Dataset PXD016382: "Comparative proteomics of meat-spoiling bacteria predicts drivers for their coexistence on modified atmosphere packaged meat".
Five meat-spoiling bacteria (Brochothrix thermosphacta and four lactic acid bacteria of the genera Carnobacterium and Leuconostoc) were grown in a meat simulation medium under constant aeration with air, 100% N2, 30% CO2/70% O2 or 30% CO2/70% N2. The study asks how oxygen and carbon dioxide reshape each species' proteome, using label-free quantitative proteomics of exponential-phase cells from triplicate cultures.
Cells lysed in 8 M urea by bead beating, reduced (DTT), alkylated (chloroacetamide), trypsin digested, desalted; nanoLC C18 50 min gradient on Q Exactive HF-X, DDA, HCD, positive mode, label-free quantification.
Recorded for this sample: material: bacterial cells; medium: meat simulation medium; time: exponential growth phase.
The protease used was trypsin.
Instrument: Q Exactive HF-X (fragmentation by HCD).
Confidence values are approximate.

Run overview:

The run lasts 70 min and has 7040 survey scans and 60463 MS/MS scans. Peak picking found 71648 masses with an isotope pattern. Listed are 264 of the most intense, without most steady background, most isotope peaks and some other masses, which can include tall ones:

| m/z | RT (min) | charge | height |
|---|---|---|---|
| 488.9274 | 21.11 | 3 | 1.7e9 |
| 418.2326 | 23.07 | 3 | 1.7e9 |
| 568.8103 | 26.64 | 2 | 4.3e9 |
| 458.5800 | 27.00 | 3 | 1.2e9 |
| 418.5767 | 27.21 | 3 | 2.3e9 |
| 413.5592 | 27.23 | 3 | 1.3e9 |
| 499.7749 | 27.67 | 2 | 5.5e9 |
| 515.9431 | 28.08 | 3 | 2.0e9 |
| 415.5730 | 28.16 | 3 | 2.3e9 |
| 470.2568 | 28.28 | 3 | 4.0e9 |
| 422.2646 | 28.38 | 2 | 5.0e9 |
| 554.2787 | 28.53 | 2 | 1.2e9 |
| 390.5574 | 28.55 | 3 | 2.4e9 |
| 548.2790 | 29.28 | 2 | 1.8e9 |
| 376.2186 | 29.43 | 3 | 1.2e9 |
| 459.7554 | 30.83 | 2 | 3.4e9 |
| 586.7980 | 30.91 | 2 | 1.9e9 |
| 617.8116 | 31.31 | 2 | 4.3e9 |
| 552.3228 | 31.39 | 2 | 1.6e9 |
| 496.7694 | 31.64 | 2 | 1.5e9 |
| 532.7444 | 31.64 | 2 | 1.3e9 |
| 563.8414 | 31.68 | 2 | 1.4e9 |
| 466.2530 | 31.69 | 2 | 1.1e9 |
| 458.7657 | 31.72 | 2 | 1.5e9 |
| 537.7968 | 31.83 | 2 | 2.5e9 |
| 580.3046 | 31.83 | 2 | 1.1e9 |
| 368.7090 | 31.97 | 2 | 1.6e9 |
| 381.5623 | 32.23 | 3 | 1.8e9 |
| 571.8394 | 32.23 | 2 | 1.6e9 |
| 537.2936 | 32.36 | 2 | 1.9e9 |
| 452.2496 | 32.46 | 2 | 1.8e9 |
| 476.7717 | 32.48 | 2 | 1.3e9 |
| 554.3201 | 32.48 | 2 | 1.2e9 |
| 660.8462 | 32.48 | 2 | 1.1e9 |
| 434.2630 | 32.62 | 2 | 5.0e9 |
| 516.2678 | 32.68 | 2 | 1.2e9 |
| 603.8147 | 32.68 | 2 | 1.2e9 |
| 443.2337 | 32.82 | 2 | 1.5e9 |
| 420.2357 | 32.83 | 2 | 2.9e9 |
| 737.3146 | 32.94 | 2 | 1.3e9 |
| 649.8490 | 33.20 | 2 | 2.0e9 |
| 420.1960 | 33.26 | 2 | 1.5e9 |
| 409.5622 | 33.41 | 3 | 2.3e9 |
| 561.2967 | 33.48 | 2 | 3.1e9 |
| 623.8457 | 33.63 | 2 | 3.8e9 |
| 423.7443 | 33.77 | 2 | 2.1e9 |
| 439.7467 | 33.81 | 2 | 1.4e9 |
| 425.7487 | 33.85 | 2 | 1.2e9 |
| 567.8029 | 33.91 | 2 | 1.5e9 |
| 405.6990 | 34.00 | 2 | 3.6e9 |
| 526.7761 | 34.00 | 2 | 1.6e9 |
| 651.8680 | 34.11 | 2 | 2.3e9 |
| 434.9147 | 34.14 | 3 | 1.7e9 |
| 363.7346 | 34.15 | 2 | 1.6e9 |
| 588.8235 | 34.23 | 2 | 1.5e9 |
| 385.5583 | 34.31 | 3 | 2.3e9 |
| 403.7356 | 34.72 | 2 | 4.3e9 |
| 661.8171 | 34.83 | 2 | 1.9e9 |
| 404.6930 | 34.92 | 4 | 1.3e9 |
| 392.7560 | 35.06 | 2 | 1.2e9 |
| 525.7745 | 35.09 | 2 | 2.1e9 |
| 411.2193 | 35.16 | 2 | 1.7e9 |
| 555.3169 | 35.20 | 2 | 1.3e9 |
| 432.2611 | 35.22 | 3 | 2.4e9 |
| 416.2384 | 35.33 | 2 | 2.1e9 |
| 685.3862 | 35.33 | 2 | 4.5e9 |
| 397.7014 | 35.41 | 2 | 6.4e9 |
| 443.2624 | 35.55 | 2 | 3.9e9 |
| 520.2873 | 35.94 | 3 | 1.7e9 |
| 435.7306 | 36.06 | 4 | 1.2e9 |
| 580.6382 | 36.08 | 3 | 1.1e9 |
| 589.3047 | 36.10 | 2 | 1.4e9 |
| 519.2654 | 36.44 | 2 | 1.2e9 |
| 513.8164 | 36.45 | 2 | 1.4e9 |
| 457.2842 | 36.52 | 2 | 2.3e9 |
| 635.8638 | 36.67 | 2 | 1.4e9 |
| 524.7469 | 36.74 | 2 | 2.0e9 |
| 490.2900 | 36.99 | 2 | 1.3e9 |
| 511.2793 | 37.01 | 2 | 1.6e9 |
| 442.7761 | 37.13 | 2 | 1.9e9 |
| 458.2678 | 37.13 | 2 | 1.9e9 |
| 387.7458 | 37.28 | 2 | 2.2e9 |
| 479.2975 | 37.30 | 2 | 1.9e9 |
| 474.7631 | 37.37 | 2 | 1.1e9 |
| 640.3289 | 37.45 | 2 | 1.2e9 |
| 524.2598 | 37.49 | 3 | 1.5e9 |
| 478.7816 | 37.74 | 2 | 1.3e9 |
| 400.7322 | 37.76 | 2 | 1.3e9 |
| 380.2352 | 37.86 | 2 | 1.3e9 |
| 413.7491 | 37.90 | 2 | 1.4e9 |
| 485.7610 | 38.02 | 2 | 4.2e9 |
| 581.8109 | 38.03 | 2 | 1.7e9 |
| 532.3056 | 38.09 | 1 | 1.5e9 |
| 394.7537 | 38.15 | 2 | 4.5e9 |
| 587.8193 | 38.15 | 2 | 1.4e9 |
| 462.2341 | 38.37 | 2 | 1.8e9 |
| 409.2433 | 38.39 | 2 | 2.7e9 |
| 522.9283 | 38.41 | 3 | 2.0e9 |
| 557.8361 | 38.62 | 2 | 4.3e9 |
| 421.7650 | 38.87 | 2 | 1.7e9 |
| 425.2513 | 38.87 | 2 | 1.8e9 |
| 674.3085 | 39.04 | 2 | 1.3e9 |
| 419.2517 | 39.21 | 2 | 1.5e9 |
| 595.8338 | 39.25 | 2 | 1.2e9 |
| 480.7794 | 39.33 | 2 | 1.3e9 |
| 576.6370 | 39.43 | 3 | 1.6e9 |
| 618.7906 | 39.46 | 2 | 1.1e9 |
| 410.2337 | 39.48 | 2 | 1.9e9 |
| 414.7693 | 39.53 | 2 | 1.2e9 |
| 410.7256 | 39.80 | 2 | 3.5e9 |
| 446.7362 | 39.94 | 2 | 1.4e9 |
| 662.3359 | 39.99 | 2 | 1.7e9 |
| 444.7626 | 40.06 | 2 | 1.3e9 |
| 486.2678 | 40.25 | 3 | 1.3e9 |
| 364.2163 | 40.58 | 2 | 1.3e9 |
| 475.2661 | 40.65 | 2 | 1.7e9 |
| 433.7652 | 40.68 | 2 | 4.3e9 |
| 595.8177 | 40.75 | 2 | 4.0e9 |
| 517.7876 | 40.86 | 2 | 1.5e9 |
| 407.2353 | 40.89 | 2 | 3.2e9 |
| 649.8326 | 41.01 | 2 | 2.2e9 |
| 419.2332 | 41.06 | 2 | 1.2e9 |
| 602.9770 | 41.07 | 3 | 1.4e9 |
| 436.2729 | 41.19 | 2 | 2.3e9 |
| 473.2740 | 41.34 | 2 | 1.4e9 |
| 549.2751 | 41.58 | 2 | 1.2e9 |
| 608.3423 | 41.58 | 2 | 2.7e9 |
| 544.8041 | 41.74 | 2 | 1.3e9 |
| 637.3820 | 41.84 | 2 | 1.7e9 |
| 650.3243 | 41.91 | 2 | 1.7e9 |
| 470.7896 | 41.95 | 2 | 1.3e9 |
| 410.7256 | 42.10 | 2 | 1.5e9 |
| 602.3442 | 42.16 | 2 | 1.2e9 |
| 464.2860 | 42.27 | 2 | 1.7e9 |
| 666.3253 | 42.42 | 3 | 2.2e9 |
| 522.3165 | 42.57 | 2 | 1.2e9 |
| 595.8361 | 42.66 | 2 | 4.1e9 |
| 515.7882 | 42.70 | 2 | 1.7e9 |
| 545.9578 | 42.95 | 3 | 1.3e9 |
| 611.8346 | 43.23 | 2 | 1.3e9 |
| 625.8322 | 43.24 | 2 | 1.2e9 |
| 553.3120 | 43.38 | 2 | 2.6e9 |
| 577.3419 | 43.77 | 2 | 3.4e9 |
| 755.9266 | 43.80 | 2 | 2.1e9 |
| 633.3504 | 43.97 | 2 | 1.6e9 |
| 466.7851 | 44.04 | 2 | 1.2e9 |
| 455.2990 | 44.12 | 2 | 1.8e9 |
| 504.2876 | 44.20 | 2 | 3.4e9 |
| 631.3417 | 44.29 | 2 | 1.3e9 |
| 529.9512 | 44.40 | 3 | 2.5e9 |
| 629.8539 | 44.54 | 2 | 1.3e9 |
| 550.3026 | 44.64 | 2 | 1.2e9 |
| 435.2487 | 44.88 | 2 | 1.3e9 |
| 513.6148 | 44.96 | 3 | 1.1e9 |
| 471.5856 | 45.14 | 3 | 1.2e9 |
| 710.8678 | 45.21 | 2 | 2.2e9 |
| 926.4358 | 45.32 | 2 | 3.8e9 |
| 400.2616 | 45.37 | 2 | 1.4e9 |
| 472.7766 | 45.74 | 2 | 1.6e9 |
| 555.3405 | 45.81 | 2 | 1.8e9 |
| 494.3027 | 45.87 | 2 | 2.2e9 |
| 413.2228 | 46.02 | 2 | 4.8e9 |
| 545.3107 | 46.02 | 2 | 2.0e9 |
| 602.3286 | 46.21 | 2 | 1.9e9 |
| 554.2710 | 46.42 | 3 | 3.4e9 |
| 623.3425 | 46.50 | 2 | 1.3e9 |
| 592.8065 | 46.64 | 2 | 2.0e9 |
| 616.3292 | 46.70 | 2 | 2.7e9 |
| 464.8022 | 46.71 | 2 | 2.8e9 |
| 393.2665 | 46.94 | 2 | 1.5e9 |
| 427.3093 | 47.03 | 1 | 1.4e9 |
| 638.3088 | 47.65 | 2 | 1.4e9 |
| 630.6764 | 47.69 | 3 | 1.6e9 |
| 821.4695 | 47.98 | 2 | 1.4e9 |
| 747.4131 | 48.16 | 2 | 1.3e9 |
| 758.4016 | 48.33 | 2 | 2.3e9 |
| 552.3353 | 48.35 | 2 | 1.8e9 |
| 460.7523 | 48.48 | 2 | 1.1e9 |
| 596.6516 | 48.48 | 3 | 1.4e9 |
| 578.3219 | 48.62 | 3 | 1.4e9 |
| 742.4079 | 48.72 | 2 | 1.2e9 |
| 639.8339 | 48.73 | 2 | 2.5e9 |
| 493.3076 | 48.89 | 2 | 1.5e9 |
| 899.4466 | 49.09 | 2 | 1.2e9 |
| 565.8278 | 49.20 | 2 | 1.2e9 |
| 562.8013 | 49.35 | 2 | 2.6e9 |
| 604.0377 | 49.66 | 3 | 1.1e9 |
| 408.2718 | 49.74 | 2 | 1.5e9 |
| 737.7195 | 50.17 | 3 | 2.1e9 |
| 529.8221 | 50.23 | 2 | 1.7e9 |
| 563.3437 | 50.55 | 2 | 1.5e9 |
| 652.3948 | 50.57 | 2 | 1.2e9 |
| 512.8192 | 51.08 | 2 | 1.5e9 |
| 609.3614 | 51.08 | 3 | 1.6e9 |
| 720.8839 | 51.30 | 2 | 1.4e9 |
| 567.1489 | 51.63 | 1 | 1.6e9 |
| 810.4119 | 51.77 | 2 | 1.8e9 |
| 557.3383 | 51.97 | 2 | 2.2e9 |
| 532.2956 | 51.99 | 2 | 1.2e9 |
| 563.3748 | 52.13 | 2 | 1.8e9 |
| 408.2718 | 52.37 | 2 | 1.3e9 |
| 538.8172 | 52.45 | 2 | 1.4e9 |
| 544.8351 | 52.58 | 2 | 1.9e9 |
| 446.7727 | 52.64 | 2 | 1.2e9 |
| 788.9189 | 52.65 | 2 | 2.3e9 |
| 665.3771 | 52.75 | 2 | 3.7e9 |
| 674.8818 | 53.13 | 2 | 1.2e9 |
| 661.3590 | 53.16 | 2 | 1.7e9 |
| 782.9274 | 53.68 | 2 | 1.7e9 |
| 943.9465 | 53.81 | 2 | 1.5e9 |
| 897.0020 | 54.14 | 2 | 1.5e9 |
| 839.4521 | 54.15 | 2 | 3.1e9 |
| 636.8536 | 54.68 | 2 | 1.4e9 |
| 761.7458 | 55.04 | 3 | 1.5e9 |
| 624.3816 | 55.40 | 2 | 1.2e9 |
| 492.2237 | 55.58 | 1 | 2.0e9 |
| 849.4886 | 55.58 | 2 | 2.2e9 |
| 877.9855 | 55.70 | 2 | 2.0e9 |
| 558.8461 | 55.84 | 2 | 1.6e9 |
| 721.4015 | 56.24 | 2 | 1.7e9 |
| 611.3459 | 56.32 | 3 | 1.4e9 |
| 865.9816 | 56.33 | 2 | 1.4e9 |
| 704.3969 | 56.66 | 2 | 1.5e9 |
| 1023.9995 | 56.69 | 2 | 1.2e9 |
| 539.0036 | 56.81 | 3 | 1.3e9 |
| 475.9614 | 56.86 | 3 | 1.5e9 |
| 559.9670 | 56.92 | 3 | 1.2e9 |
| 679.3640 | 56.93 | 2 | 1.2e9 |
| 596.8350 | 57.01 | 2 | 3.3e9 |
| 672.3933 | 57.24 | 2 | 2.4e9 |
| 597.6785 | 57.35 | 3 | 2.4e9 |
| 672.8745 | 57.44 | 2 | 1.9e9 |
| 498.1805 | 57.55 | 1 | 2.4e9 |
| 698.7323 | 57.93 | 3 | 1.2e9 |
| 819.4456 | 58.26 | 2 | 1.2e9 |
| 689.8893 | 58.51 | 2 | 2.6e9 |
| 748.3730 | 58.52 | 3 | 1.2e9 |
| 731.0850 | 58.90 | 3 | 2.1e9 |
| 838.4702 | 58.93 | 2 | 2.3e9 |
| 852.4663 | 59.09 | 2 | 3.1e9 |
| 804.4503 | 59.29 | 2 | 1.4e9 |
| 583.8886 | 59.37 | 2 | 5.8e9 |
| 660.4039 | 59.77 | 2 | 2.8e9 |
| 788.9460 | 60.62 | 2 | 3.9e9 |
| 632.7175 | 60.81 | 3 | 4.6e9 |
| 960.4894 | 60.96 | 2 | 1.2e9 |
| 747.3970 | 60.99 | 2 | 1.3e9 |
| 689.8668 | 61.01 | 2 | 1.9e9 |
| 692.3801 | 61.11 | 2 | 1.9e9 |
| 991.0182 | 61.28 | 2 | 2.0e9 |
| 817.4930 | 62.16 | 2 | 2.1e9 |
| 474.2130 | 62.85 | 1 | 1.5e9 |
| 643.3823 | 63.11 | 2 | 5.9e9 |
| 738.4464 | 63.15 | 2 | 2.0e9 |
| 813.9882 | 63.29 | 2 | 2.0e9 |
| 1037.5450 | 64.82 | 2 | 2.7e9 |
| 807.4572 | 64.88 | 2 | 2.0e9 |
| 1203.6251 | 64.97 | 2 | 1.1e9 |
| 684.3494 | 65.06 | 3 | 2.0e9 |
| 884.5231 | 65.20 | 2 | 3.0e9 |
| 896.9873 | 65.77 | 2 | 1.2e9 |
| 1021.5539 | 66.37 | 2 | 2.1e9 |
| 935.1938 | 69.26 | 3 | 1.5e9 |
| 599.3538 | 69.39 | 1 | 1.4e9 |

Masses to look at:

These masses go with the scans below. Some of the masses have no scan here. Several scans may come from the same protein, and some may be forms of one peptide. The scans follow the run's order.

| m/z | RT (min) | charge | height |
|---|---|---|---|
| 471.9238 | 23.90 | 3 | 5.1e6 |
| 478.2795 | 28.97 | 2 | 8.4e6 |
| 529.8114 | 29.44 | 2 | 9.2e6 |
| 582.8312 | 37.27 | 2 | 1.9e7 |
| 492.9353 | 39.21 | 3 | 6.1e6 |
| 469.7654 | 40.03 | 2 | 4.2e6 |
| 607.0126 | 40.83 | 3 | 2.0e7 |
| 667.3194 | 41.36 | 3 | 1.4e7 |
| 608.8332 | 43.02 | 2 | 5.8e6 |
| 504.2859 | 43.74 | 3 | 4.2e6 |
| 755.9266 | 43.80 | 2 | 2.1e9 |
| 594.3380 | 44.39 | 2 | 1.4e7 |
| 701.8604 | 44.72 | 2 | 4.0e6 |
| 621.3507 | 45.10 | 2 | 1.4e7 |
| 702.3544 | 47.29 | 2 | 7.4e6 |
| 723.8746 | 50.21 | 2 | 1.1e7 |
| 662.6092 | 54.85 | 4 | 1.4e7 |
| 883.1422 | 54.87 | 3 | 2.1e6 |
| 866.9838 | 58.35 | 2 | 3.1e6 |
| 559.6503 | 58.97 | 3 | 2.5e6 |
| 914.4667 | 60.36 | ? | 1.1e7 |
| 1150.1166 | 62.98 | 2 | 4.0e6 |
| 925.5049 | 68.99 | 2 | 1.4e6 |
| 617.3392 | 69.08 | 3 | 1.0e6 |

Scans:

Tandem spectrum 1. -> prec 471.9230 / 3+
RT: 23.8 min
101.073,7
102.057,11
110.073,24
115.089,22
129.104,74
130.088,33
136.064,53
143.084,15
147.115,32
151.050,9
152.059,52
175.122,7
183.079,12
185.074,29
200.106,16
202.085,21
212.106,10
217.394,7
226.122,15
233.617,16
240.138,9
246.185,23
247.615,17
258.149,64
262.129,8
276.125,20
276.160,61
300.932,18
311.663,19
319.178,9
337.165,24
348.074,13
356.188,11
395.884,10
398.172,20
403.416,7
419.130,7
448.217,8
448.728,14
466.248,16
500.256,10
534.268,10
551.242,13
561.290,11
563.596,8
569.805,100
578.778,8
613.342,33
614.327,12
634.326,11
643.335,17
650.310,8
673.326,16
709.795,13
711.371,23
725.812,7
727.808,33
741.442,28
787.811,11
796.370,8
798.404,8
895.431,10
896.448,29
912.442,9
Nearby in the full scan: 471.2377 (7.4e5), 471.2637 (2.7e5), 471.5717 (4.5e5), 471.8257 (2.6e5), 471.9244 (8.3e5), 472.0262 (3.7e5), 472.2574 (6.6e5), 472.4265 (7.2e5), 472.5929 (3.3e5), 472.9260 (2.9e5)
Fragment ions:
y1 +K 147.115
y2 +E 276.160
y6 673.326
y6++ 337.165
y10+++ 395.884
b5 613.342
b6 +K 741.442
b10++ 569.805
b11++ +E 634.326
y1-H2O 129.104
y1-NH3 130.088
y2-H2O 258.149
b10-NH3++ 561.290
prec-NH3+++ 466.248
int. PQGD 398.172
int. DRLD 500.256
immonium Q 101.073
immonium E 102.057
Proposed peptide: LDRLDKPQGDEK
Match confidence: fairly confident
Alternatives: -
Source protein: ABC transporter ATP-binding protein (CNY62_02695, A0A1D2L7Y9)

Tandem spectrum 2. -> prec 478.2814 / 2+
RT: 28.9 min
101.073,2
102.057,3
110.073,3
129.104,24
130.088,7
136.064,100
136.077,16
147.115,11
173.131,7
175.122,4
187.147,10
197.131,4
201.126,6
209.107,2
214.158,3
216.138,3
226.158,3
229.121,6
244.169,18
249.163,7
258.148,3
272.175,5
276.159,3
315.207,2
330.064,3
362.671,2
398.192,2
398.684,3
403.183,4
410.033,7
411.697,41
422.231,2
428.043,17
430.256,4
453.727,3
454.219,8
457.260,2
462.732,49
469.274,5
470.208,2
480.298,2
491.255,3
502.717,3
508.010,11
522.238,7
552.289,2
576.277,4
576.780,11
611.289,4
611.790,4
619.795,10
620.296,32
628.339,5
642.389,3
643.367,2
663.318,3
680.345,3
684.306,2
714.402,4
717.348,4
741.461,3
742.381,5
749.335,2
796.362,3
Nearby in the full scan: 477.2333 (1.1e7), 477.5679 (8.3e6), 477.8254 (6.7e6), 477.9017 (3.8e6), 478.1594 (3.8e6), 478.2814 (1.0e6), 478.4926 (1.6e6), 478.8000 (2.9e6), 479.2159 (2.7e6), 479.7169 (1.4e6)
Fragment ions:
y1 +K 147.115
y2 +P 244.169
y4 +VH 480.298
y5 +Y 643.367
y6 +A 714.402
y1-H2O 129.104
y1-NH3 130.088
y2-H2O 226.158
a1 101.073
a2 214.158
prec-H2O++ 469.274
immonium H 110.073
immonium Y 136.077
Proposed peptide: QLAYVHPK
Match confidence: fairly confident
Alternatives: -
Source protein: Amino acid permease (steT, A0A1D2KTR7)

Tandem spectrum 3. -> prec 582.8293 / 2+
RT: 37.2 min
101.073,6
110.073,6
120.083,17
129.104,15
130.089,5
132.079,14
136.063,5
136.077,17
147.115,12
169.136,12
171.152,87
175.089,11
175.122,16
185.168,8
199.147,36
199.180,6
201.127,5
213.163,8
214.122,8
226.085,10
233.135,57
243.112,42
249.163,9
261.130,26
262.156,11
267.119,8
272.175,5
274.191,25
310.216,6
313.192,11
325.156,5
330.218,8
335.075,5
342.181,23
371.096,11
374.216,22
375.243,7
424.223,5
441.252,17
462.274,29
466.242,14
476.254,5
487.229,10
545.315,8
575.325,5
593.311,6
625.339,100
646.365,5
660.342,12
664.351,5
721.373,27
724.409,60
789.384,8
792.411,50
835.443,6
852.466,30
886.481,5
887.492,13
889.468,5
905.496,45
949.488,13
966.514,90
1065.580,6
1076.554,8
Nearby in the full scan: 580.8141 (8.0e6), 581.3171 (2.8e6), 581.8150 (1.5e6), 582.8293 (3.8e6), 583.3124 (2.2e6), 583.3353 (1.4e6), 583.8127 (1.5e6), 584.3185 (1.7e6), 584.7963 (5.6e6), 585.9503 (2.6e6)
Fragment ions:
y1 +R 175.122
y2 +S 262.156
y3 +I 375.243
y4 +S 462.274
y5 +Y 625.339
y6 +V 724.409
y7 +Q 852.466
y8 +N 966.514
y9 +V 1065.580
b2 +VV 199.147
b3 +N 313.192
b4 +Q 441.252
y7-NH3 835.443
y8-NH3 949.488
b4-NH3 424.223
b8-NH3 886.481
a2 171.152
int. SI 201.127
int. VN 214.122
int. NQ 243.112
int. VNQ 342.181
immonium Q 101.073
immonium Y 136.077
Proposed peptide: VVNQVYSISR
Match confidence: confident
Alternatives: -
Source protein: ABC transporter ATP-binding protein (CNY62_02695, A0A1D2L7Y9)
Likely interfering peptide: M[+15.9949]IIAGASAYPR, 2+, precursor 583.31. Ions: b2 261.130, y2 272.175, b3 374.216, y5 593.311, y6 664.351, y7 721.373, y8 792.411, y9 905.496

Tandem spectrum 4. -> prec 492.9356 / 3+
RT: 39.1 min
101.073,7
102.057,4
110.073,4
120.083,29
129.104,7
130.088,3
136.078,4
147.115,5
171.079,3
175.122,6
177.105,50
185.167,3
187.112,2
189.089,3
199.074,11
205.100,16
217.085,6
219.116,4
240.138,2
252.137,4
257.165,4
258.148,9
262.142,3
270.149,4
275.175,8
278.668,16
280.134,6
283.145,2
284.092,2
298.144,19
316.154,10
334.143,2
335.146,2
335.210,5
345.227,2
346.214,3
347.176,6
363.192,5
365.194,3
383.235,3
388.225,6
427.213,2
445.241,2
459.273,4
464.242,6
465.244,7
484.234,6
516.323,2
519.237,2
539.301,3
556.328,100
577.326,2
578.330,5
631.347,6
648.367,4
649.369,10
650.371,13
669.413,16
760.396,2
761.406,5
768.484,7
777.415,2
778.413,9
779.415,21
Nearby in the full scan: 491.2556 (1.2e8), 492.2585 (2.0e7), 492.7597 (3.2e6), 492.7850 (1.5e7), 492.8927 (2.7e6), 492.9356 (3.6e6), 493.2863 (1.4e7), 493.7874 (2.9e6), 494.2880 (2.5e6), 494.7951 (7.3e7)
Fragment ions:
y1 +K 147.115
y4 +PSG 388.225
y5 +K 516.323
y6 +D 631.347
y12+++ 445.241
b4 427.213
b5 +G 484.234
b6++ +F 316.154
y1-H2O 129.104
y1-NH3 130.088
y2-NH3 187.112
b4-H2O++ 205.100
immonium H 110.073
immonium F 120.083
Proposed peptide: AAHFGFTIDKPSGK via the M+1 peak
Match confidence: fairly confident
Alternatives: -
Source protein: ABC transporter ATP-binding protein (CNY62_02695, A0A1D2L7Y9)

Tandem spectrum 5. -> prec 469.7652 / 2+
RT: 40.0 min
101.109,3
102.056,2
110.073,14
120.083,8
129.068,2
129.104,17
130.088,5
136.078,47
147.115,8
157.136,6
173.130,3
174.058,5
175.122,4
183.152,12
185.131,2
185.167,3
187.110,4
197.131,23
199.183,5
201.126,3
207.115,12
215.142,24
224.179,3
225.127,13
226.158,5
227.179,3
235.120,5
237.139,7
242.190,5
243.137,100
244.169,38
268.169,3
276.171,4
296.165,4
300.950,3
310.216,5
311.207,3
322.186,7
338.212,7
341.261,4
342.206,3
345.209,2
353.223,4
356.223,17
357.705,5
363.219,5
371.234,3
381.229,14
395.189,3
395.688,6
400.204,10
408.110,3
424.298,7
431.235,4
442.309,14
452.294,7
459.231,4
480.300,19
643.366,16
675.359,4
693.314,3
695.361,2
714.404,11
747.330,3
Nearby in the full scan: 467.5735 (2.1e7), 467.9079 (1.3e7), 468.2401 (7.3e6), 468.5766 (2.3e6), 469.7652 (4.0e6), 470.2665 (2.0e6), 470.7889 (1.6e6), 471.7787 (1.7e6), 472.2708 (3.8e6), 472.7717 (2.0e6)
Against scan 2, this peptide measures about 17.03 Da lighter. The peaks in common include that scan's y1, y2, y4, y5 and y6.
Fragment ions:
y1 +K 147.115
y2 +P 244.169
y3 +H 381.229
y4 +V 480.300
y5 +Y 643.366
y5++ 322.186
y6 +A 714.404
y6++ 357.705
b2 +[-17.0265]-QL 225.127
b3 +A 296.165
b4 +Y 459.231
b6 +VH 695.361
y1-H2O 129.104
y1-NH3 130.088
y2-H2O 226.158
y3-H2O 363.219
b2-H2O 207.115
a2 197.131
a3 268.169
a4 431.235
int. LA-CO 157.136
int. LA 185.131
int. VH 237.139
int. YVH 400.204
immonium K 101.109
immonium H 110.073
immonium Y 136.078
Proposed peptide: [-17.0265]-QLAYVHPK
Match confidence: confident
Alternatives: -
Source protein: Amino acid permease (steT, A0A1D2KTR7)

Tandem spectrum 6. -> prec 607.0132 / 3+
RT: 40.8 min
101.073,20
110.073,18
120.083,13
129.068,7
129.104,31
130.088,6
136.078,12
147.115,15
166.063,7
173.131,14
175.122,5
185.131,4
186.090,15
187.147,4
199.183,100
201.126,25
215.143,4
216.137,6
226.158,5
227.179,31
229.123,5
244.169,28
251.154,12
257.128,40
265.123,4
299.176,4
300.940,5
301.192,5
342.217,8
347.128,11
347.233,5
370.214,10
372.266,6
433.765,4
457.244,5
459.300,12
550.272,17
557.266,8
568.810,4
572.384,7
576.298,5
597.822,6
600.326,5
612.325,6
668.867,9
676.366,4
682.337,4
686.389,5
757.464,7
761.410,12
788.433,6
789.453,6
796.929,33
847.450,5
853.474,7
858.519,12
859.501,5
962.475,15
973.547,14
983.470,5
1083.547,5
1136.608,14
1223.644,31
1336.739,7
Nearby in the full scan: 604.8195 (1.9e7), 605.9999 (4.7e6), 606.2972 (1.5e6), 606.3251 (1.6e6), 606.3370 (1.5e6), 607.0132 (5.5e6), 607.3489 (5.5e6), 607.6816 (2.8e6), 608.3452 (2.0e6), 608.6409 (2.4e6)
Fragment ions:
y1 +K 147.115
y2 +P 244.169
y3 +K 372.266
y4 +S 459.300
y5 +I 572.384
y7 +GQ 757.464
y8 +T 858.519
y9 +D 973.547
y10 +Y 1136.608
y10++ 568.810
y11 +S 1223.644
y11++ 612.325
y12 +I 1336.739
y12++ 668.867
y14++ +GQ 761.410
y15++ +A 796.929
y16++ +I 853.474
b2 +II 227.179
b15++ 788.433
y1-H2O 129.104
y1-NH3 130.088
y2-H2O 226.158
y6-NH3++ 342.217
a2 199.183
int. AG 129.068
int. IS-CO 173.131
int. IA 185.131
int. GQ 186.090
int. IS 201.126
int. SK 216.137
int. AGQ 257.128
int. GQI 299.176
int. IAGQ 370.214
immonium Q 101.073
immonium Y 136.078
Proposed peptide: IIAGQISYDTGQISKPK
Match confidence: confident
Alternatives: -
Source protein: ABC transporter ATP-binding protein (CNY62_02695, A0A1D2L7Y9)

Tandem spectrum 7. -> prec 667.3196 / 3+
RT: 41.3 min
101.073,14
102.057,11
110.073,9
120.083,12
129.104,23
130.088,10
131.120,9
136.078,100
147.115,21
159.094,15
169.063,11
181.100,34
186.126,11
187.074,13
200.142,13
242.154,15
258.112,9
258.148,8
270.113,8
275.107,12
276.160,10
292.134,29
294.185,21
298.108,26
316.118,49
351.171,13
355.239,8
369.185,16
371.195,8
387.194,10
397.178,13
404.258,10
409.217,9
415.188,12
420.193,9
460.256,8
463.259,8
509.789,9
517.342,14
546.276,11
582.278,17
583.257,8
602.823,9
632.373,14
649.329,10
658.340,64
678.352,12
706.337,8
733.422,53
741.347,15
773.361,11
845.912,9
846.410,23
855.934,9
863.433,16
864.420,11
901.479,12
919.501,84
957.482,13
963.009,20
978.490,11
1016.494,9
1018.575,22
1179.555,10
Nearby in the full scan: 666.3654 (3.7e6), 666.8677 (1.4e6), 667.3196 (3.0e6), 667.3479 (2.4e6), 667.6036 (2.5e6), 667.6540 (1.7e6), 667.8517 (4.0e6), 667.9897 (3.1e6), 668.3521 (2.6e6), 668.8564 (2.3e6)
Fragment ions:
y1 +K 147.115
y2 +F 294.185
y3 +D 409.217
y4 +H 546.276
y8 1016.494
y9 +Y 1179.555
y12++ +SSQ 741.347
b2 +YQ 292.134
b3 +Q 420.193
y1-H2O 129.104
y1-NH3 130.088
y14-H2O++ 845.912
b2-NH3 275.107
immonium Q 101.073
immonium H 110.073
immonium F 120.083
immonium Y 136.078
Proposed peptide: YQQVSSQYDNLQHDFK
Match confidence: confident
Alternatives: -
Source protein: ABC transporter ATP-binding protein (CNY62_02695, A0A1D2L7Y9)

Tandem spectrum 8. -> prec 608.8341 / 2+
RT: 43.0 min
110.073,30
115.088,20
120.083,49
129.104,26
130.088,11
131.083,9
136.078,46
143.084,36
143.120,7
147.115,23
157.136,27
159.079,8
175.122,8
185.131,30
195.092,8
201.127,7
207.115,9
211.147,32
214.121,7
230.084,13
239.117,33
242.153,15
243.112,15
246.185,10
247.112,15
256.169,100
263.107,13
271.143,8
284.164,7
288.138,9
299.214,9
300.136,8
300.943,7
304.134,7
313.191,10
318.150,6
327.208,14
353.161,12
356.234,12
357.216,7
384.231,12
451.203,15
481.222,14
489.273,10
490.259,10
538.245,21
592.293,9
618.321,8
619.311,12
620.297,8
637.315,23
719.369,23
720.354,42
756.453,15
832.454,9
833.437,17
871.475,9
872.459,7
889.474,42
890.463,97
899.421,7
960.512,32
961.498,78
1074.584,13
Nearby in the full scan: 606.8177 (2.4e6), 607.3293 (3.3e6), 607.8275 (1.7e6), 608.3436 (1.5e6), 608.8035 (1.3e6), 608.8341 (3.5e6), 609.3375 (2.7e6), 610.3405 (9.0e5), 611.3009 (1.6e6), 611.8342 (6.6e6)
Fragment ions:
y1 +K 147.115
y2 +V 246.185
y4 +DQ[+0.9840] 490.259
y6 +TE 720.354
y7 +L 833.437
y8 +G 890.463
y9 +A 961.498
y10 +L 1074.584
b2 +AA 143.084
b3 +L 256.169
b4 +A 327.208
b5 +G 384.231
y1-H2O 129.104
y1-NH3 130.088
a2 115.088
a4 299.214
a5 356.234
int. LAG 242.153
int. ALAG 313.191
Proposed peptide: AALAGLTEDQ[+0.9840]VK
Match confidence: tentative
Alternatives: -
Source protein: Triosephosphate isomerase (tpiA, A0A1D2K0X9), if the peptide is right

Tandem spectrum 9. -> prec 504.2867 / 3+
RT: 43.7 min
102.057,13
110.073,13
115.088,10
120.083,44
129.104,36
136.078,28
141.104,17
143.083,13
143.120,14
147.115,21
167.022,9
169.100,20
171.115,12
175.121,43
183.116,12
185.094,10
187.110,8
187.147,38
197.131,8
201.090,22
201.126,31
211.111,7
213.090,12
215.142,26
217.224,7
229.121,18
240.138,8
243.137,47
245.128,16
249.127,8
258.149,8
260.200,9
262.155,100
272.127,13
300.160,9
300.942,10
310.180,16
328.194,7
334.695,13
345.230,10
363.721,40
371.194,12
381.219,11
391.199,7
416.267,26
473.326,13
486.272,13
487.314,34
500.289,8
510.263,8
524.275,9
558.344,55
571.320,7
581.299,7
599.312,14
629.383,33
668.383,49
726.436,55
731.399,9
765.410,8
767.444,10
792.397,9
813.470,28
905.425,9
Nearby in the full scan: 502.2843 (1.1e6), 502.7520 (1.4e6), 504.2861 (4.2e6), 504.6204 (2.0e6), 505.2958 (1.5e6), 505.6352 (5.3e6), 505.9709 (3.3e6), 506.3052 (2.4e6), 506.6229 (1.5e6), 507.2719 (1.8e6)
Fragment ions:
y1 +R 175.121
y3 +AV 345.230
y4 +A 416.267
y6 +AA 558.344
y7 +A 629.383
y8 +P 726.436
y8++ 363.721
y9 +S 813.470
b2 +EV 229.121
b3 +V 328.194
b6 +AEA 599.312
b2-H2O 211.111
b3-H2O 310.180
b4-H2O 381.219
b5-H2O 510.263
b6-H2O 581.299
a1 102.057
a2 201.126
a6 571.320
int. PAA 240.138
int. AVS 258.149
int. AEA 272.127
int. VAE 300.160
Proposed peptide: EVVAEAVSPAAAAAVR
Match confidence: confident
Alternatives: -
Source protein: Triosephosphate isomerase (tpiA, A0A1D2K0X9)

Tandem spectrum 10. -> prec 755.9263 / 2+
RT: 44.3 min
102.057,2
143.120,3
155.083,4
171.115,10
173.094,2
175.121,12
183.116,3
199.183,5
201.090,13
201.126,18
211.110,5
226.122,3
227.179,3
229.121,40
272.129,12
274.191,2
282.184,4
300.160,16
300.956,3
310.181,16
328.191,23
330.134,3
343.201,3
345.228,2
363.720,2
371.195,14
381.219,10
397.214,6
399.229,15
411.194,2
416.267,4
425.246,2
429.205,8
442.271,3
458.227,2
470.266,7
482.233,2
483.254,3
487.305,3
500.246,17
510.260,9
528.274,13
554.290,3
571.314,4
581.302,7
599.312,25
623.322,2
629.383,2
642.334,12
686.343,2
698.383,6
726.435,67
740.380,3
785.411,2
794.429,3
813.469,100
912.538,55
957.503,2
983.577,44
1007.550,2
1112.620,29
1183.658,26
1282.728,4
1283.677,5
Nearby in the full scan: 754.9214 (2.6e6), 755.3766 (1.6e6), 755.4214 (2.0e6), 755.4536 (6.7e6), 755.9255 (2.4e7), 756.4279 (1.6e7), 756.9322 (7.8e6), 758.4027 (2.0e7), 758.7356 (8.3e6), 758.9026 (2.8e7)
Same neutral mass as scan 9, at another charge. Recurring here: scan 9's b6, y1, y3, y4, y7, y8, y8++ and y9.
Fragment ions:
y1 +R 175.121
y2 +V 274.191
y3 +A 345.228
y4 +A 416.267
y5 +A 487.305
y7 +AA 629.383
y8 +P 726.435
y8++ 363.720
y9 +S 813.469
y10 +V 912.538
y11 +A 983.577
y12 +E 1112.620
y13 +A 1183.658
y14 +V 1282.728
b2 +EV 229.121
b3 +V 328.191
b4 +A 399.229
b5 +E 528.274
b6 +A 599.312
b7 +V 698.383
b8 +S 785.411
b2-H2O 211.110
b3-H2O 310.181
b4-H2O 381.219
b5-H2O 510.260
b6-H2O 581.302
a1 102.057
a2 201.126
a6 571.314
int. VA-CO 143.120
int. VA 171.115
int. AE-CO 173.094
int. AE 201.090
int. AEA 272.129
int. VAE 300.160
int. VAEA 371.195
Proposed peptide: EVVAEAVSPAAAAAVR
Match confidence: confident
Alternatives: -
Source protein: Triosephosphate isomerase (tpiA, A0A1D2K0X9)

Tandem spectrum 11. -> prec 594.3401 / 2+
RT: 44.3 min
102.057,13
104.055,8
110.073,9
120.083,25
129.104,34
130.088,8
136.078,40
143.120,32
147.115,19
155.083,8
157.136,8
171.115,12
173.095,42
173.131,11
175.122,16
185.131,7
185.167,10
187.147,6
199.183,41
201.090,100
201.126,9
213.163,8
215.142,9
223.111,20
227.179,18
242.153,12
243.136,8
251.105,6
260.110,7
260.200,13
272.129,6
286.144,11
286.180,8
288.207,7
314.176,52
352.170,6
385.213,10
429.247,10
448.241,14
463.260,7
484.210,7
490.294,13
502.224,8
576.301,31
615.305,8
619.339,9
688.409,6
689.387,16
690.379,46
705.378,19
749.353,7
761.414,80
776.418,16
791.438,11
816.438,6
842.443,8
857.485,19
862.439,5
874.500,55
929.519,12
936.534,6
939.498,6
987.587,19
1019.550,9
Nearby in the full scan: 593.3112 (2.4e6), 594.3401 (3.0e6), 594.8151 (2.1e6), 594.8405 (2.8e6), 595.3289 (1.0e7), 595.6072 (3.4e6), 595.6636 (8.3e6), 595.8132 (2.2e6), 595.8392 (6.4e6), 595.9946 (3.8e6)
Fragment ions:
y1 +K 147.115
y2 +I 260.200
y4 +TE 490.294
y5 +E 619.339
y6 +A 690.379
y7 +A 761.414
y8 +L 874.500
y9 +I 987.587
b2 +AE 201.090
b3 +I 314.176
y1-H2O 129.104
y1-NH3 130.088
a2 173.095
a3 286.180
int. LA-CO 157.136
int. LA 185.131
int. IL-CO 199.183
int. EI-CO 215.142
int. IL 227.179
int. EI 243.136
int. AAE 272.129
int. LAAE 385.213
immonium E 102.057
Proposed peptide: AEILAAETEIK
Match confidence: confident
Alternatives: -
Source protein: ABC transporter ATP-binding protein (CNY62_02695, A0A1D2L7Y9)
Likely interfering peptide: GIDLTQVTGTGK, 2+, precursor 595.33. Ions: b2 171.115, b3 286.144, y5 463.260, y8 791.438, y10 1019.550

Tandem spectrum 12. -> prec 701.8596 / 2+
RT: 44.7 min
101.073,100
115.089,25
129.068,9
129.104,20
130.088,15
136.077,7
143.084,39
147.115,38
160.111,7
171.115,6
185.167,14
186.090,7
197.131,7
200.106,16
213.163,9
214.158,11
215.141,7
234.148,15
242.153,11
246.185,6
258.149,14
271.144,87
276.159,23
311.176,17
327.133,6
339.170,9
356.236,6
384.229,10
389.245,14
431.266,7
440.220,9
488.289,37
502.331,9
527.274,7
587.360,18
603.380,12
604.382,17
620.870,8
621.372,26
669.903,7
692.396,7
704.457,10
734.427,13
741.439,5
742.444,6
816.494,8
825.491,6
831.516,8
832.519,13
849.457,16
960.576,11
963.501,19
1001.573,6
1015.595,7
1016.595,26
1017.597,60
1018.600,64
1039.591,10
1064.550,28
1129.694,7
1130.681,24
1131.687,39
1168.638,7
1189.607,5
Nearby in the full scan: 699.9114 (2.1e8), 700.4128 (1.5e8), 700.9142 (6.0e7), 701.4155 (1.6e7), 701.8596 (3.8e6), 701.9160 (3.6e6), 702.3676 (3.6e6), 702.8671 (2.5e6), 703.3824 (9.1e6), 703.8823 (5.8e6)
Fragment ions:
y1 +K 147.115
y2 +V 246.185
y4 +GQ 431.266
y5 +G 488.289
y6 +V 587.360
y7 +F 734.427
y8 +D 849.457
y9 +N 963.501
y10 +T 1064.550
b4 339.170
b5 +T 440.220
y1-H2O 129.104
y1-NH3 130.088
y3-H2O 356.236
a4 311.176
immonium Q 101.073
Proposed peptide: D[-18.0106]AGITNDFVGGQVK
Match confidence: fairly confident
Alternatives: -
Source protein: Triosephosphate isomerase (tpiA, A0A1D2K0X9)

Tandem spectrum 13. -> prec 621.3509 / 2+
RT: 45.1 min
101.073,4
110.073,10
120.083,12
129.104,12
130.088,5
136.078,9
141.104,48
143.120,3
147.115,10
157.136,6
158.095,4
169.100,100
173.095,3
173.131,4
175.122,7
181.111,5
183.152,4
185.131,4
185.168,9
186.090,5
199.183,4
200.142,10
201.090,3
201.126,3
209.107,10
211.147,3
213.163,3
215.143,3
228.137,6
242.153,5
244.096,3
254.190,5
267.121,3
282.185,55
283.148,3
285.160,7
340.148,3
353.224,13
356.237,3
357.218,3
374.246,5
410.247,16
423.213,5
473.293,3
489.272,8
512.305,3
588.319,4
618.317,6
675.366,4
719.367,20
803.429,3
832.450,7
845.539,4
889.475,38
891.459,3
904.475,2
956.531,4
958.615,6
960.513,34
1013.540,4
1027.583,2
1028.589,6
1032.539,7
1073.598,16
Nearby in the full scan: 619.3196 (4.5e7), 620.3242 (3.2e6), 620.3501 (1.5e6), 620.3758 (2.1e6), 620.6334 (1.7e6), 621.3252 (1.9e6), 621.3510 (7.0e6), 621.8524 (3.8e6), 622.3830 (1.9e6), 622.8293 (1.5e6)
Fragment ions:
y1 +K 147.115
y3 +QV 374.246
y4 +D 489.272
y5 +E 618.317
y6 +T 719.367
y7 +L 832.450
y8 +G 889.475
y9 +A 960.513
y10 +L 1073.598
b2 +[+26.0157]-AA 169.100
b3 +L 282.185
b4 +A 353.224
b5 +G 410.247
y1-H2O 129.104
y1-NH3 130.088
y3-H2O 356.237
y3-NH3 357.218
a2 141.104
a3 254.190
int. AL-CO 157.136
int. AL 185.131
int. QV-CO 200.142
int. LT 215.143
int. QV 228.137
int. LAG 242.153
int. DQ 244.096
immonium Q 101.073
Proposed peptide: [+26.0157]-AALAGLTEDQVK
Match confidence: fairly confident
Alternatives: -
Source protein: Triosephosphate isomerase (tpiA, A0A1D2K0X9)

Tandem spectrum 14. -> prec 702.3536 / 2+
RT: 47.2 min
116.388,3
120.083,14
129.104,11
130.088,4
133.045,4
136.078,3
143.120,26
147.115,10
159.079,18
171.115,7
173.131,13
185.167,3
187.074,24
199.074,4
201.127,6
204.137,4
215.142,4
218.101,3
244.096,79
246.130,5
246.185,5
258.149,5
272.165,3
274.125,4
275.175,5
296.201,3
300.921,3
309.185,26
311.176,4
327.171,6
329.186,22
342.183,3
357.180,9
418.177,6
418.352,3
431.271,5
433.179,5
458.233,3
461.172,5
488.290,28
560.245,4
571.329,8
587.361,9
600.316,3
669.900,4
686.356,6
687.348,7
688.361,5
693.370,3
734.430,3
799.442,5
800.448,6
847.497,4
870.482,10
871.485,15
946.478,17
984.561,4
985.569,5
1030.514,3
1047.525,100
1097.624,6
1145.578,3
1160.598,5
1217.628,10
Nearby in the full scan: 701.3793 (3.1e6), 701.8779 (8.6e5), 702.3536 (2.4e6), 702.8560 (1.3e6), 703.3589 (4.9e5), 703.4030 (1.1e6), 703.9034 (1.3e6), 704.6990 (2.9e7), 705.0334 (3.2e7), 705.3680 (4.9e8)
Compared with scan 12, this peptide measures about 0.99 Da heavier. Shared peaks include that scan's y1, y2, y4, y5, y6 and y7.
Fragment ions:
y1 +K 147.115
y2 +V 246.185
y4 +GQ 431.271
y5 +G 488.290
y6 +V 587.361
y7 +F 734.430
y9 +N[-17.0265]D 946.478
y10 +T 1047.525
y12 +GI 1217.628
b2 +DA 187.074
b3 +G 244.096
b4 +I 357.180
b5 +T 458.233
y1-H2O 129.104
y1-NH3 130.088
y12-H2O++ 600.316
a2 159.079
a4 329.186
int. GI-CO 143.120
int. GI 171.115
int. TN[-17.0265] 199.074
int. IT 215.142
int. GIT 272.165
int. VGGQ 342.183
int. TN[-17.0265]DF 461.172
immonium F 120.083
Proposed peptide: DAGITN[-17.0265]DFVGGQVK
Match confidence: leaning
Alternatives: -
Source protein: Triosephosphate isomerase (tpiA, A0A1D2K0X9), if the peptide is right

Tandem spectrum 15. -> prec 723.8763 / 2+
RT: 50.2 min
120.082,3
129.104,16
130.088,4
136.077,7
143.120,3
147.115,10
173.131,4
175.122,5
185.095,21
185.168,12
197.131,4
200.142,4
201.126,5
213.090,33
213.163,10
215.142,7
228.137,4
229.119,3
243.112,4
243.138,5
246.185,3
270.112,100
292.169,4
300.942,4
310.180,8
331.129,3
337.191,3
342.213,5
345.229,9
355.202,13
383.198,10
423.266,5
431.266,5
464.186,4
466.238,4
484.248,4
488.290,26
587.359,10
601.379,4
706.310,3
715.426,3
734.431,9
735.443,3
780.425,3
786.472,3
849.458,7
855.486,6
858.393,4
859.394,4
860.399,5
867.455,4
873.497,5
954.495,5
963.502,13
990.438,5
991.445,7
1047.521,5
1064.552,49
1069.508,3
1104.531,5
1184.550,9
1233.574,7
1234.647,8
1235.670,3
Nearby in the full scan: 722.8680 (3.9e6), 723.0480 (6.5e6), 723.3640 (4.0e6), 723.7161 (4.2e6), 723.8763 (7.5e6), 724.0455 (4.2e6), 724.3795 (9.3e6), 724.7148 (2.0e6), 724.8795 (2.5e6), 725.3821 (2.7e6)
Against scan 12, this peptide measures about 44.03 Da heavier. Shared peaks include scan 12's y2, y4, y5, y6, y7, y8, y9 and y10. Shifted by that mass: that scan's b4 to 383.198, b5 to 484.248.
Fragment ions:
y1 +K 147.115
y2 +V 246.185
y4 +GQ 431.266
y5 +G 488.290
y6 +V 587.359
y7 +F 734.431
y8 +D 849.458
y9 +N 963.502
y10 +T 1064.552
b2 +[+26.0157]-DA 213.090
b3 +G 270.112
b4 +I 383.198
b5 +T 484.248
b8 +NDF 860.399
y1-H2O 129.104
y1-NH3 130.088
y10-NH3 1047.521
b5-H2O 466.238
a2 185.095
a4 355.202
int. IT-H2O 197.131
int. QV-CO 200.142
int. IT 215.142
int. QV 228.137
int. GGQ 243.112
int. TND 331.129
immonium F 120.082
Proposed peptide: [+26.0157]-DAGITNDFVGGQVK
Match confidence: fairly confident
Alternatives: -
Source protein: Triosephosphate isomerase (tpiA, A0A1D2K0X9)

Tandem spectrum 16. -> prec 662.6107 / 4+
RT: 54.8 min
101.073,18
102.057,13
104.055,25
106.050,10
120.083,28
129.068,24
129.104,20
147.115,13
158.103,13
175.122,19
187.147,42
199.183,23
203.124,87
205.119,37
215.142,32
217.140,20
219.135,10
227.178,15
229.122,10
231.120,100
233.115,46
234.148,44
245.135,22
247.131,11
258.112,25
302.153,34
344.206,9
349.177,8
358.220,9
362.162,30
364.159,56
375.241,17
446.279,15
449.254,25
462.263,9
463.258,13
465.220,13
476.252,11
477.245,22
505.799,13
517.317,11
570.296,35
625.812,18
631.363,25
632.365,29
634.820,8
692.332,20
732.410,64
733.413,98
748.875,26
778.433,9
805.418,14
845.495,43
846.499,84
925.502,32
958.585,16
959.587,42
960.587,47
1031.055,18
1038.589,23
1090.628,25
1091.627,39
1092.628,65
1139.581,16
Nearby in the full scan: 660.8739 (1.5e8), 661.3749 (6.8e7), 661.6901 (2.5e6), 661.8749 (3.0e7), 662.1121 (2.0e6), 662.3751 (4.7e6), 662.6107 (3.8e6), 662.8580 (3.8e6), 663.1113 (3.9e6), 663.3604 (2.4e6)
Fragment ions:
y1 +K 147.115
y2 +S 234.148
y3 +D 349.177
y4 +I 462.263
y10 1139.581
y10++ 570.296
y11++ +E 634.820
y12++ +D 692.332
y13++ +L 748.875
y14++ +I 805.418
b2 +LT 215.142
b7 778.433
b8 +F 925.502
b8++ 463.258
b9 +L 1038.589
y1-H2O 129.104
y11-H2O++ 625.812
a2 187.147
immonium Q 101.073
immonium E 102.057
immonium F 120.083
Proposed peptide: LTLQHANFLILDEPTNHLDIDSK
Match confidence: confident
Alternatives: -
Source protein: ABC transporter ATP-binding protein (CNY62_02695, A0A1D2L7Y9)

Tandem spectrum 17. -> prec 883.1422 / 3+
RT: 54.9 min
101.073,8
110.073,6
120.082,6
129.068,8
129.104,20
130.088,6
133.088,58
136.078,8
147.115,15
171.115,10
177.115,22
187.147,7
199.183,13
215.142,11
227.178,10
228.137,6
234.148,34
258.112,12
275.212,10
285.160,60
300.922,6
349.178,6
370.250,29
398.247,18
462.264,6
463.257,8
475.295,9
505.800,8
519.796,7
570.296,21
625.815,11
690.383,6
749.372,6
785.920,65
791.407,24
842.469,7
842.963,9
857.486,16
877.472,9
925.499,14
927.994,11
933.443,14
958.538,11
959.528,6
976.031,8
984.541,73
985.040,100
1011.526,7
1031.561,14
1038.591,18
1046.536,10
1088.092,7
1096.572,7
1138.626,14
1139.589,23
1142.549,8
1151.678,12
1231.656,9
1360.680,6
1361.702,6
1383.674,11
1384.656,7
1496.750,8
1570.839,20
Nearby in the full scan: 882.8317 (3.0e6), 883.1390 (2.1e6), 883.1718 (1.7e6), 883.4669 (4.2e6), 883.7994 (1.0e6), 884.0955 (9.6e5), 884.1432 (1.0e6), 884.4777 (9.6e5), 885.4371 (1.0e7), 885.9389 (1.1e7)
Same neutral mass as scan 16, in a different charge state and at about the same time. The peaks in common include that scan's b8++, b9, y1, y2, y3, y4, y10 and y10++.
Fragment ions:
y1 +K 147.115
y2 +S 234.148
y3 +D 349.178
y4 +I 462.264
y6 +LD 690.383
y10 1139.589
y10++ 570.296
y12 +DE 1383.674
y13 +L 1496.750
y19++ 1096.572
b2 +LT 215.142
b8 925.499
b8++ 463.257
b9 +L 1038.591
b9++ 519.796
b10 +I 1151.678
y1-H2O 129.104
y1-NH3 130.088
y11-H2O++ 625.815
a2 187.147
prec-NH3+++ 877.472
immonium Q 101.073
immonium H 110.073
immonium F 120.082
Proposed peptide: LTLQHANFLILDEPTNHLDIDSK
Match confidence: confident
Alternatives: -
Source protein: ABC transporter ATP-binding protein (CNY62_02695, A0A1D2L7Y9)

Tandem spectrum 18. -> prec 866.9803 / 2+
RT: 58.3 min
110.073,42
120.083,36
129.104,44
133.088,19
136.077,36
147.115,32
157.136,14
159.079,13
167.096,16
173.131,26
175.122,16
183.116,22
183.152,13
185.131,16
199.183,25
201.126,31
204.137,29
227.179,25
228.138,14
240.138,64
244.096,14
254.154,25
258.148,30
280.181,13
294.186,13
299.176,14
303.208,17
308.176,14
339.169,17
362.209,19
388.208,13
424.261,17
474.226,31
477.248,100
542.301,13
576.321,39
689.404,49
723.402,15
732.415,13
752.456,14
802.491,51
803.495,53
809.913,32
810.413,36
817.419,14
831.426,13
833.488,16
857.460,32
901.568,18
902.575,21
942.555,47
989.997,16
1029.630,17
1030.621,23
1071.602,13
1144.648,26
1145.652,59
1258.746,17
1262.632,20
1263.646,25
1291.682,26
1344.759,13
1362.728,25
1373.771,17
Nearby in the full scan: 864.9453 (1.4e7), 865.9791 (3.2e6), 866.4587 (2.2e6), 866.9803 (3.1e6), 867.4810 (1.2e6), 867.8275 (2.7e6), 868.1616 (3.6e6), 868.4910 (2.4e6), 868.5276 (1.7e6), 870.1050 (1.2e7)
Fragment ions:
y1 +K 147.115
y2 +G 204.137
y4 +GT 362.209
y7 +WAI 732.415
y9 +PI 942.555
y11 +YE[+57.0215] 1291.682
y12 +A 1362.728
b2 +AS 159.079
b3 +V 258.148
y1-H2O 129.104
b3-H2O 240.138
b5-H2O 424.261
immonium Y 136.077
Proposed peptide: ASVIAYE[+57.0215]PIWAIGTGK
Match confidence: tentative
Alternatives: -
Source protein: Triosephosphate isomerase (tpiA, A0A1D2K0X9), if the peptide is right

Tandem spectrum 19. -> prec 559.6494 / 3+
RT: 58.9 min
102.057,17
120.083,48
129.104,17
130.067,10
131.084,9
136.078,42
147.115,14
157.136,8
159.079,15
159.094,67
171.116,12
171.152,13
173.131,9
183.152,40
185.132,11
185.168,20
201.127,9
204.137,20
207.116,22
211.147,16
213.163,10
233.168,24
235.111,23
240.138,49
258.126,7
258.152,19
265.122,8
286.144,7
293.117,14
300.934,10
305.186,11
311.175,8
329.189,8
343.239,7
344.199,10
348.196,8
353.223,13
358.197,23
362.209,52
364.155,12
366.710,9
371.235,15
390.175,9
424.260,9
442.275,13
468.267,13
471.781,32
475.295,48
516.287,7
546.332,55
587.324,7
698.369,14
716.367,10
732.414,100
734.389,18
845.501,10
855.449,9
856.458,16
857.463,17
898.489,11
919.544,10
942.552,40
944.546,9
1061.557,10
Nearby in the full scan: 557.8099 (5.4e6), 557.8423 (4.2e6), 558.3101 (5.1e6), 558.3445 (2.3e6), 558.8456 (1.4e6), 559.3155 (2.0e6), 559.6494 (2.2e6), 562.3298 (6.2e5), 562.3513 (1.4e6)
Fragment ions:
y1 +K 147.115
y2 +G 204.137
y3 +T 305.186
y4 +G 362.209
y5 +I 475.295
y6 +A 546.332
y7 +W 732.414
y7++ 366.710
y8 +I 845.501
y9 +P 942.552
y9++ 471.781
b2 +AS 159.079
b3 +V 258.152
b4 +I 371.235
b5 +A 442.275
b7 +YE 734.389
y1-H2O 129.104
y4-H2O 344.199
y7-NH3++ 358.197
b3-H2O 240.138
b4-H2O 353.223
b5-H2O 424.260
b6-H2O 587.324
b7-H2O 716.367
a2 131.084
a4 343.239
int. IA-CO 157.136
int. IG 171.116
int. PI-CO 183.152
int. IA 185.132
int. VI-CO 185.168
int. AY-CO 207.116
int. PI 211.147
int. VI 213.163
int. AY 235.111
int. WA 258.126
int. YE-CO 265.122
int. YE 293.117
int. IGTG 329.189
int. IAY 348.196
int. AYE 364.155
int. PIWA 468.267
immonium E 102.057
immonium Y 136.078
immonium W 159.094
Proposed peptide: ASVIAYEPIWAIGTGK via the M+1 peak
Match confidence: confident
Alternatives: -
Source protein: Triosephosphate isomerase (tpiA, A0A1D2K0X9)

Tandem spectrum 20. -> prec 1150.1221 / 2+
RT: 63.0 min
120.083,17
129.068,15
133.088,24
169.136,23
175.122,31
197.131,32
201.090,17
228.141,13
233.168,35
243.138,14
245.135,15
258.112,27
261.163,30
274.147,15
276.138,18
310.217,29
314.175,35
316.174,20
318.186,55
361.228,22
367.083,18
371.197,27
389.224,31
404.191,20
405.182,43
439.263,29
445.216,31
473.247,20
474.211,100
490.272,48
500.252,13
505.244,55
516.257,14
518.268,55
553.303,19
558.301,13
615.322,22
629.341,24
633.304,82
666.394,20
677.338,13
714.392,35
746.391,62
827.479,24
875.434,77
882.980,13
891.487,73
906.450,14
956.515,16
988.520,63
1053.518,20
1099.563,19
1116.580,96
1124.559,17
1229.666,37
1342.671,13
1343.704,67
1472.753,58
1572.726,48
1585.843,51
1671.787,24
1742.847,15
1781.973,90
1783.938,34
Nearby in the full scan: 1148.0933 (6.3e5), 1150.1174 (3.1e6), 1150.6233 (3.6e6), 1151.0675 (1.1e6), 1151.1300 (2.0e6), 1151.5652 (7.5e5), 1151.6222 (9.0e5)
Fragment ions:
y1 +R 175.122
y3 +ND 404.191
y4 +T 505.244
y5 +Q 633.304
y6 +I 746.391
y7 +E 875.434
y8 +L 988.520
y9 +Q 1116.580
y10 +I 1229.666
y11 +N 1343.704
y12 +E 1472.753
y13 +L 1585.843
y15 +PV 1781.973
y15++ 891.487
b2 +LF 261.163
b3 +G 318.186
b4 +A 389.224
b5 +E 518.268
b6 +P 615.322
b7 +V 714.392
b8 +L 827.479
b9 +E 956.515
y9-NH3 1099.563
y15-NH3++ 882.980
b5-H2O 500.252
a2 233.168
a4 361.228
a5 490.272
int. GA 129.068
int. PV-CO 169.136
int. PV 197.131
int. AE 201.090
int. LE 243.138
int. GAE 258.112
int. FGA 276.138
int. PVL 310.217
int. QLE 371.197
int. FGAE 405.182
int. EPVL 439.263
int. PVLEN 553.303
int. PVLENI 666.394
immonium F 120.083
Proposed peptide: LFGAEPVLENIQLEIQTNDR
Match confidence: confident
Alternatives: -
Source protein: ABC transporter ATP-binding protein (CNY62_02695, A0A1D2L7Y9)

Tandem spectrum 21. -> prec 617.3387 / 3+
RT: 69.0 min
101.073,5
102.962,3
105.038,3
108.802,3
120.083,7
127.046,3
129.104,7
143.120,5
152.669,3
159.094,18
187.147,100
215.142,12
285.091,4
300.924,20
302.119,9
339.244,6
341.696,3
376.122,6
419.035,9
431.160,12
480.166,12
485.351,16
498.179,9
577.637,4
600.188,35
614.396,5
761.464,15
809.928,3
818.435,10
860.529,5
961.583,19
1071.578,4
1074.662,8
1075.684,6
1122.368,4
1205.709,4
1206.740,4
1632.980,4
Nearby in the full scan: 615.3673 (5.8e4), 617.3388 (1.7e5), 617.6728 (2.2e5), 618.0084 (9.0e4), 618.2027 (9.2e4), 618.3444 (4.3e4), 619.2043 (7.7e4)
Fragment ions:
y4 485.351
y5 +E 614.396
y6 +F 761.464
y7 +V 860.529
y8 +T 961.583
y9 +L 1074.662
y10 +M 1205.709
y13++ +WDE 818.435
b2 +TI 215.142
y1-H2O 129.104
y13-NH3++ 809.928
a2 187.147
int. WD 302.119
int. PLK 339.244
int. DEM 376.122
int. WDE 431.160
immonium F 120.083
immonium W 159.094
Proposed peptide: TIWDEMLTVFEPLKK
Match confidence: confident
Alternatives: -
Source protein: ABC transporter ATP-binding protein (CNY62_02695, A0A1D2L7Y9)

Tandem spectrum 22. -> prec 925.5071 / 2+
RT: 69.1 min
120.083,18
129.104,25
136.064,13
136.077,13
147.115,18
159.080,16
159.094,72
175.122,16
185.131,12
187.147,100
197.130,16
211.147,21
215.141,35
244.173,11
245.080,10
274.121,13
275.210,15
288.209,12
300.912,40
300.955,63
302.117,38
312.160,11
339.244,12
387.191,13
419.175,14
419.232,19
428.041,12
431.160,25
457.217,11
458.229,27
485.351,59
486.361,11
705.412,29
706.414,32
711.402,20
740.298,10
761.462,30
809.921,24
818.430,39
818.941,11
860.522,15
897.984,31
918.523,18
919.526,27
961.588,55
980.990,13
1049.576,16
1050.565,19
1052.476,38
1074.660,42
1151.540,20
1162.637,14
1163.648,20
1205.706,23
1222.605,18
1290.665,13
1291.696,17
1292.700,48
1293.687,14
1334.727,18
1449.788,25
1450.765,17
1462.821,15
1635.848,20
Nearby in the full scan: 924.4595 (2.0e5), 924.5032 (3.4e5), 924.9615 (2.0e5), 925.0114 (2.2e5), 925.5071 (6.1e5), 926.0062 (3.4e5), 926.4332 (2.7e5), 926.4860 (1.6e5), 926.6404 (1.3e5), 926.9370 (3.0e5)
Same neutral mass as scan 21, at another charge and at about the same time. Shared peaks include scan 21's b2, y4, y6, y7, y8, y9, y10 and y13++.
Fragment ions:
y1 +K 147.115
y2 +K 275.210
y4 +PL 485.351
y6 +FE 761.462
y7 +V 860.522
y8 +T 961.588
y9 +L 1074.660
y10 +M 1205.706
y11 +E 1334.727
y12 +D 1449.788
y13 +W 1635.848
y13++ 818.430
b2 +TI 215.141
y1-H2O 129.104
y13-NH3++ 809.921
b2-H2O 197.130
a2 187.147
int. PL 211.147
int. DE 245.080
int. WD-CO 274.121
int. WD 302.117
int. PLK 339.244
int. WDE 431.160
immonium F 120.083
immonium W 159.094
Proposed peptide: TIWDEMLTVFEPLKK
Match confidence: confident
Alternatives: -
Source protein: ABC transporter ATP-binding protein (CNY62_02695, A0A1D2L7Y9)

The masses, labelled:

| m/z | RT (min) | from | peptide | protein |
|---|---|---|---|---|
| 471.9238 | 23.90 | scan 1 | LDRLDKPQGDEK | ABC transporter ATP-binding protein (A0A1D2L7Y9) |
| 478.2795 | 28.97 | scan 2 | QLAYVHPK | steT |
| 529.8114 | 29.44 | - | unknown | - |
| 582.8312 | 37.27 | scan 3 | VVNQVYSISR | ABC transporter ATP-binding protein (A0A1D2L7Y9) |
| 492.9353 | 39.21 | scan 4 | AAHFGFTIDKPSGK via the M+1 peak | ABC transporter ATP-binding protein (A0A1D2L7Y9) |
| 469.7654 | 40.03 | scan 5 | [-17.0265]-QLAYVHPK | steT |
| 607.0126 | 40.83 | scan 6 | IIAGQISYDTGQISKPK | ABC transporter ATP-binding protein (A0A1D2L7Y9) |
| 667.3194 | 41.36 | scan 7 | YQQVSSQYDNLQHDFK | ABC transporter ATP-binding protein (A0A1D2L7Y9) |
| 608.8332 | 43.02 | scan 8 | AALAGLTEDQ[+0.9840]VK (uncertain) | tpiA, if the peptide is right |
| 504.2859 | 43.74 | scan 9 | EVVAEAVSPAAAAAVR | tpiA |
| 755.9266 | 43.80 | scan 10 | EVVAEAVSPAAAAAVR | tpiA |
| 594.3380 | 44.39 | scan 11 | AEILAAETEIK | ABC transporter ATP-binding protein (A0A1D2L7Y9) |
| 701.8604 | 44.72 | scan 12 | D[-18.0106]AGITNDFVGGQVK | tpiA |
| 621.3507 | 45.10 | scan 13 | [+26.0157]-AALAGLTEDQVK | tpiA |
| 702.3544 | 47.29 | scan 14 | DAGITN[-17.0265]DFVGGQVK (uncertain) | tpiA, if the peptide is right |
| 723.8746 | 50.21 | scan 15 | [+26.0157]-DAGITNDFVGGQVK | tpiA |
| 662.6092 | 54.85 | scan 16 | LTLQHANFLILDEPTNHLDIDSK | ABC transporter ATP-binding protein (A0A1D2L7Y9) |
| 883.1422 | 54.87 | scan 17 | LTLQHANFLILDEPTNHLDIDSK | ABC transporter ATP-binding protein (A0A1D2L7Y9) |
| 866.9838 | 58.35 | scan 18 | ASVIAYE[+57.0215]PIWAIGTGK (only a guess) | tpiA, if the peptide is right |
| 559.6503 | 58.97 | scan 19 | ASVIAYEPIWAIGTGK via the M+1 peak | tpiA |
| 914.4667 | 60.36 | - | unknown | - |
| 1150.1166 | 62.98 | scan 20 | LFGAEPVLENIQLEIQTNDR | ABC transporter ATP-binding protein (A0A1D2L7Y9) |
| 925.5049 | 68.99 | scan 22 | TIWDEMLTVFEPLKK | ABC transporter ATP-binding protein (A0A1D2L7Y9) |
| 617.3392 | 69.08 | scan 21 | TIWDEMLTVFEPLKK | ABC transporter ATP-binding protein (A0A1D2L7Y9) |

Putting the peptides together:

- Scans 1, 3, 4, 6, 7, 11, 16, 17, 20, 21 and 22: 9 peptides of ABC transporter ATP-binding protein (CNY62_02695, A0A1D2L7Y9). These scans cover residues 12-31, 48-64, 82-96, 120-135, 229-238, 303-328, 461-483 and 543-553 of its 642 residues.
- Scans 9, 10, 12, 13, 15 and 19: 4 peptides of Triosephosphate isomerase (tpiA, A0A1D2K0X9). These scans cover residues 135-176 and 192-207 of its 251 residues. Scans 8, 14 and 18 may belong here too.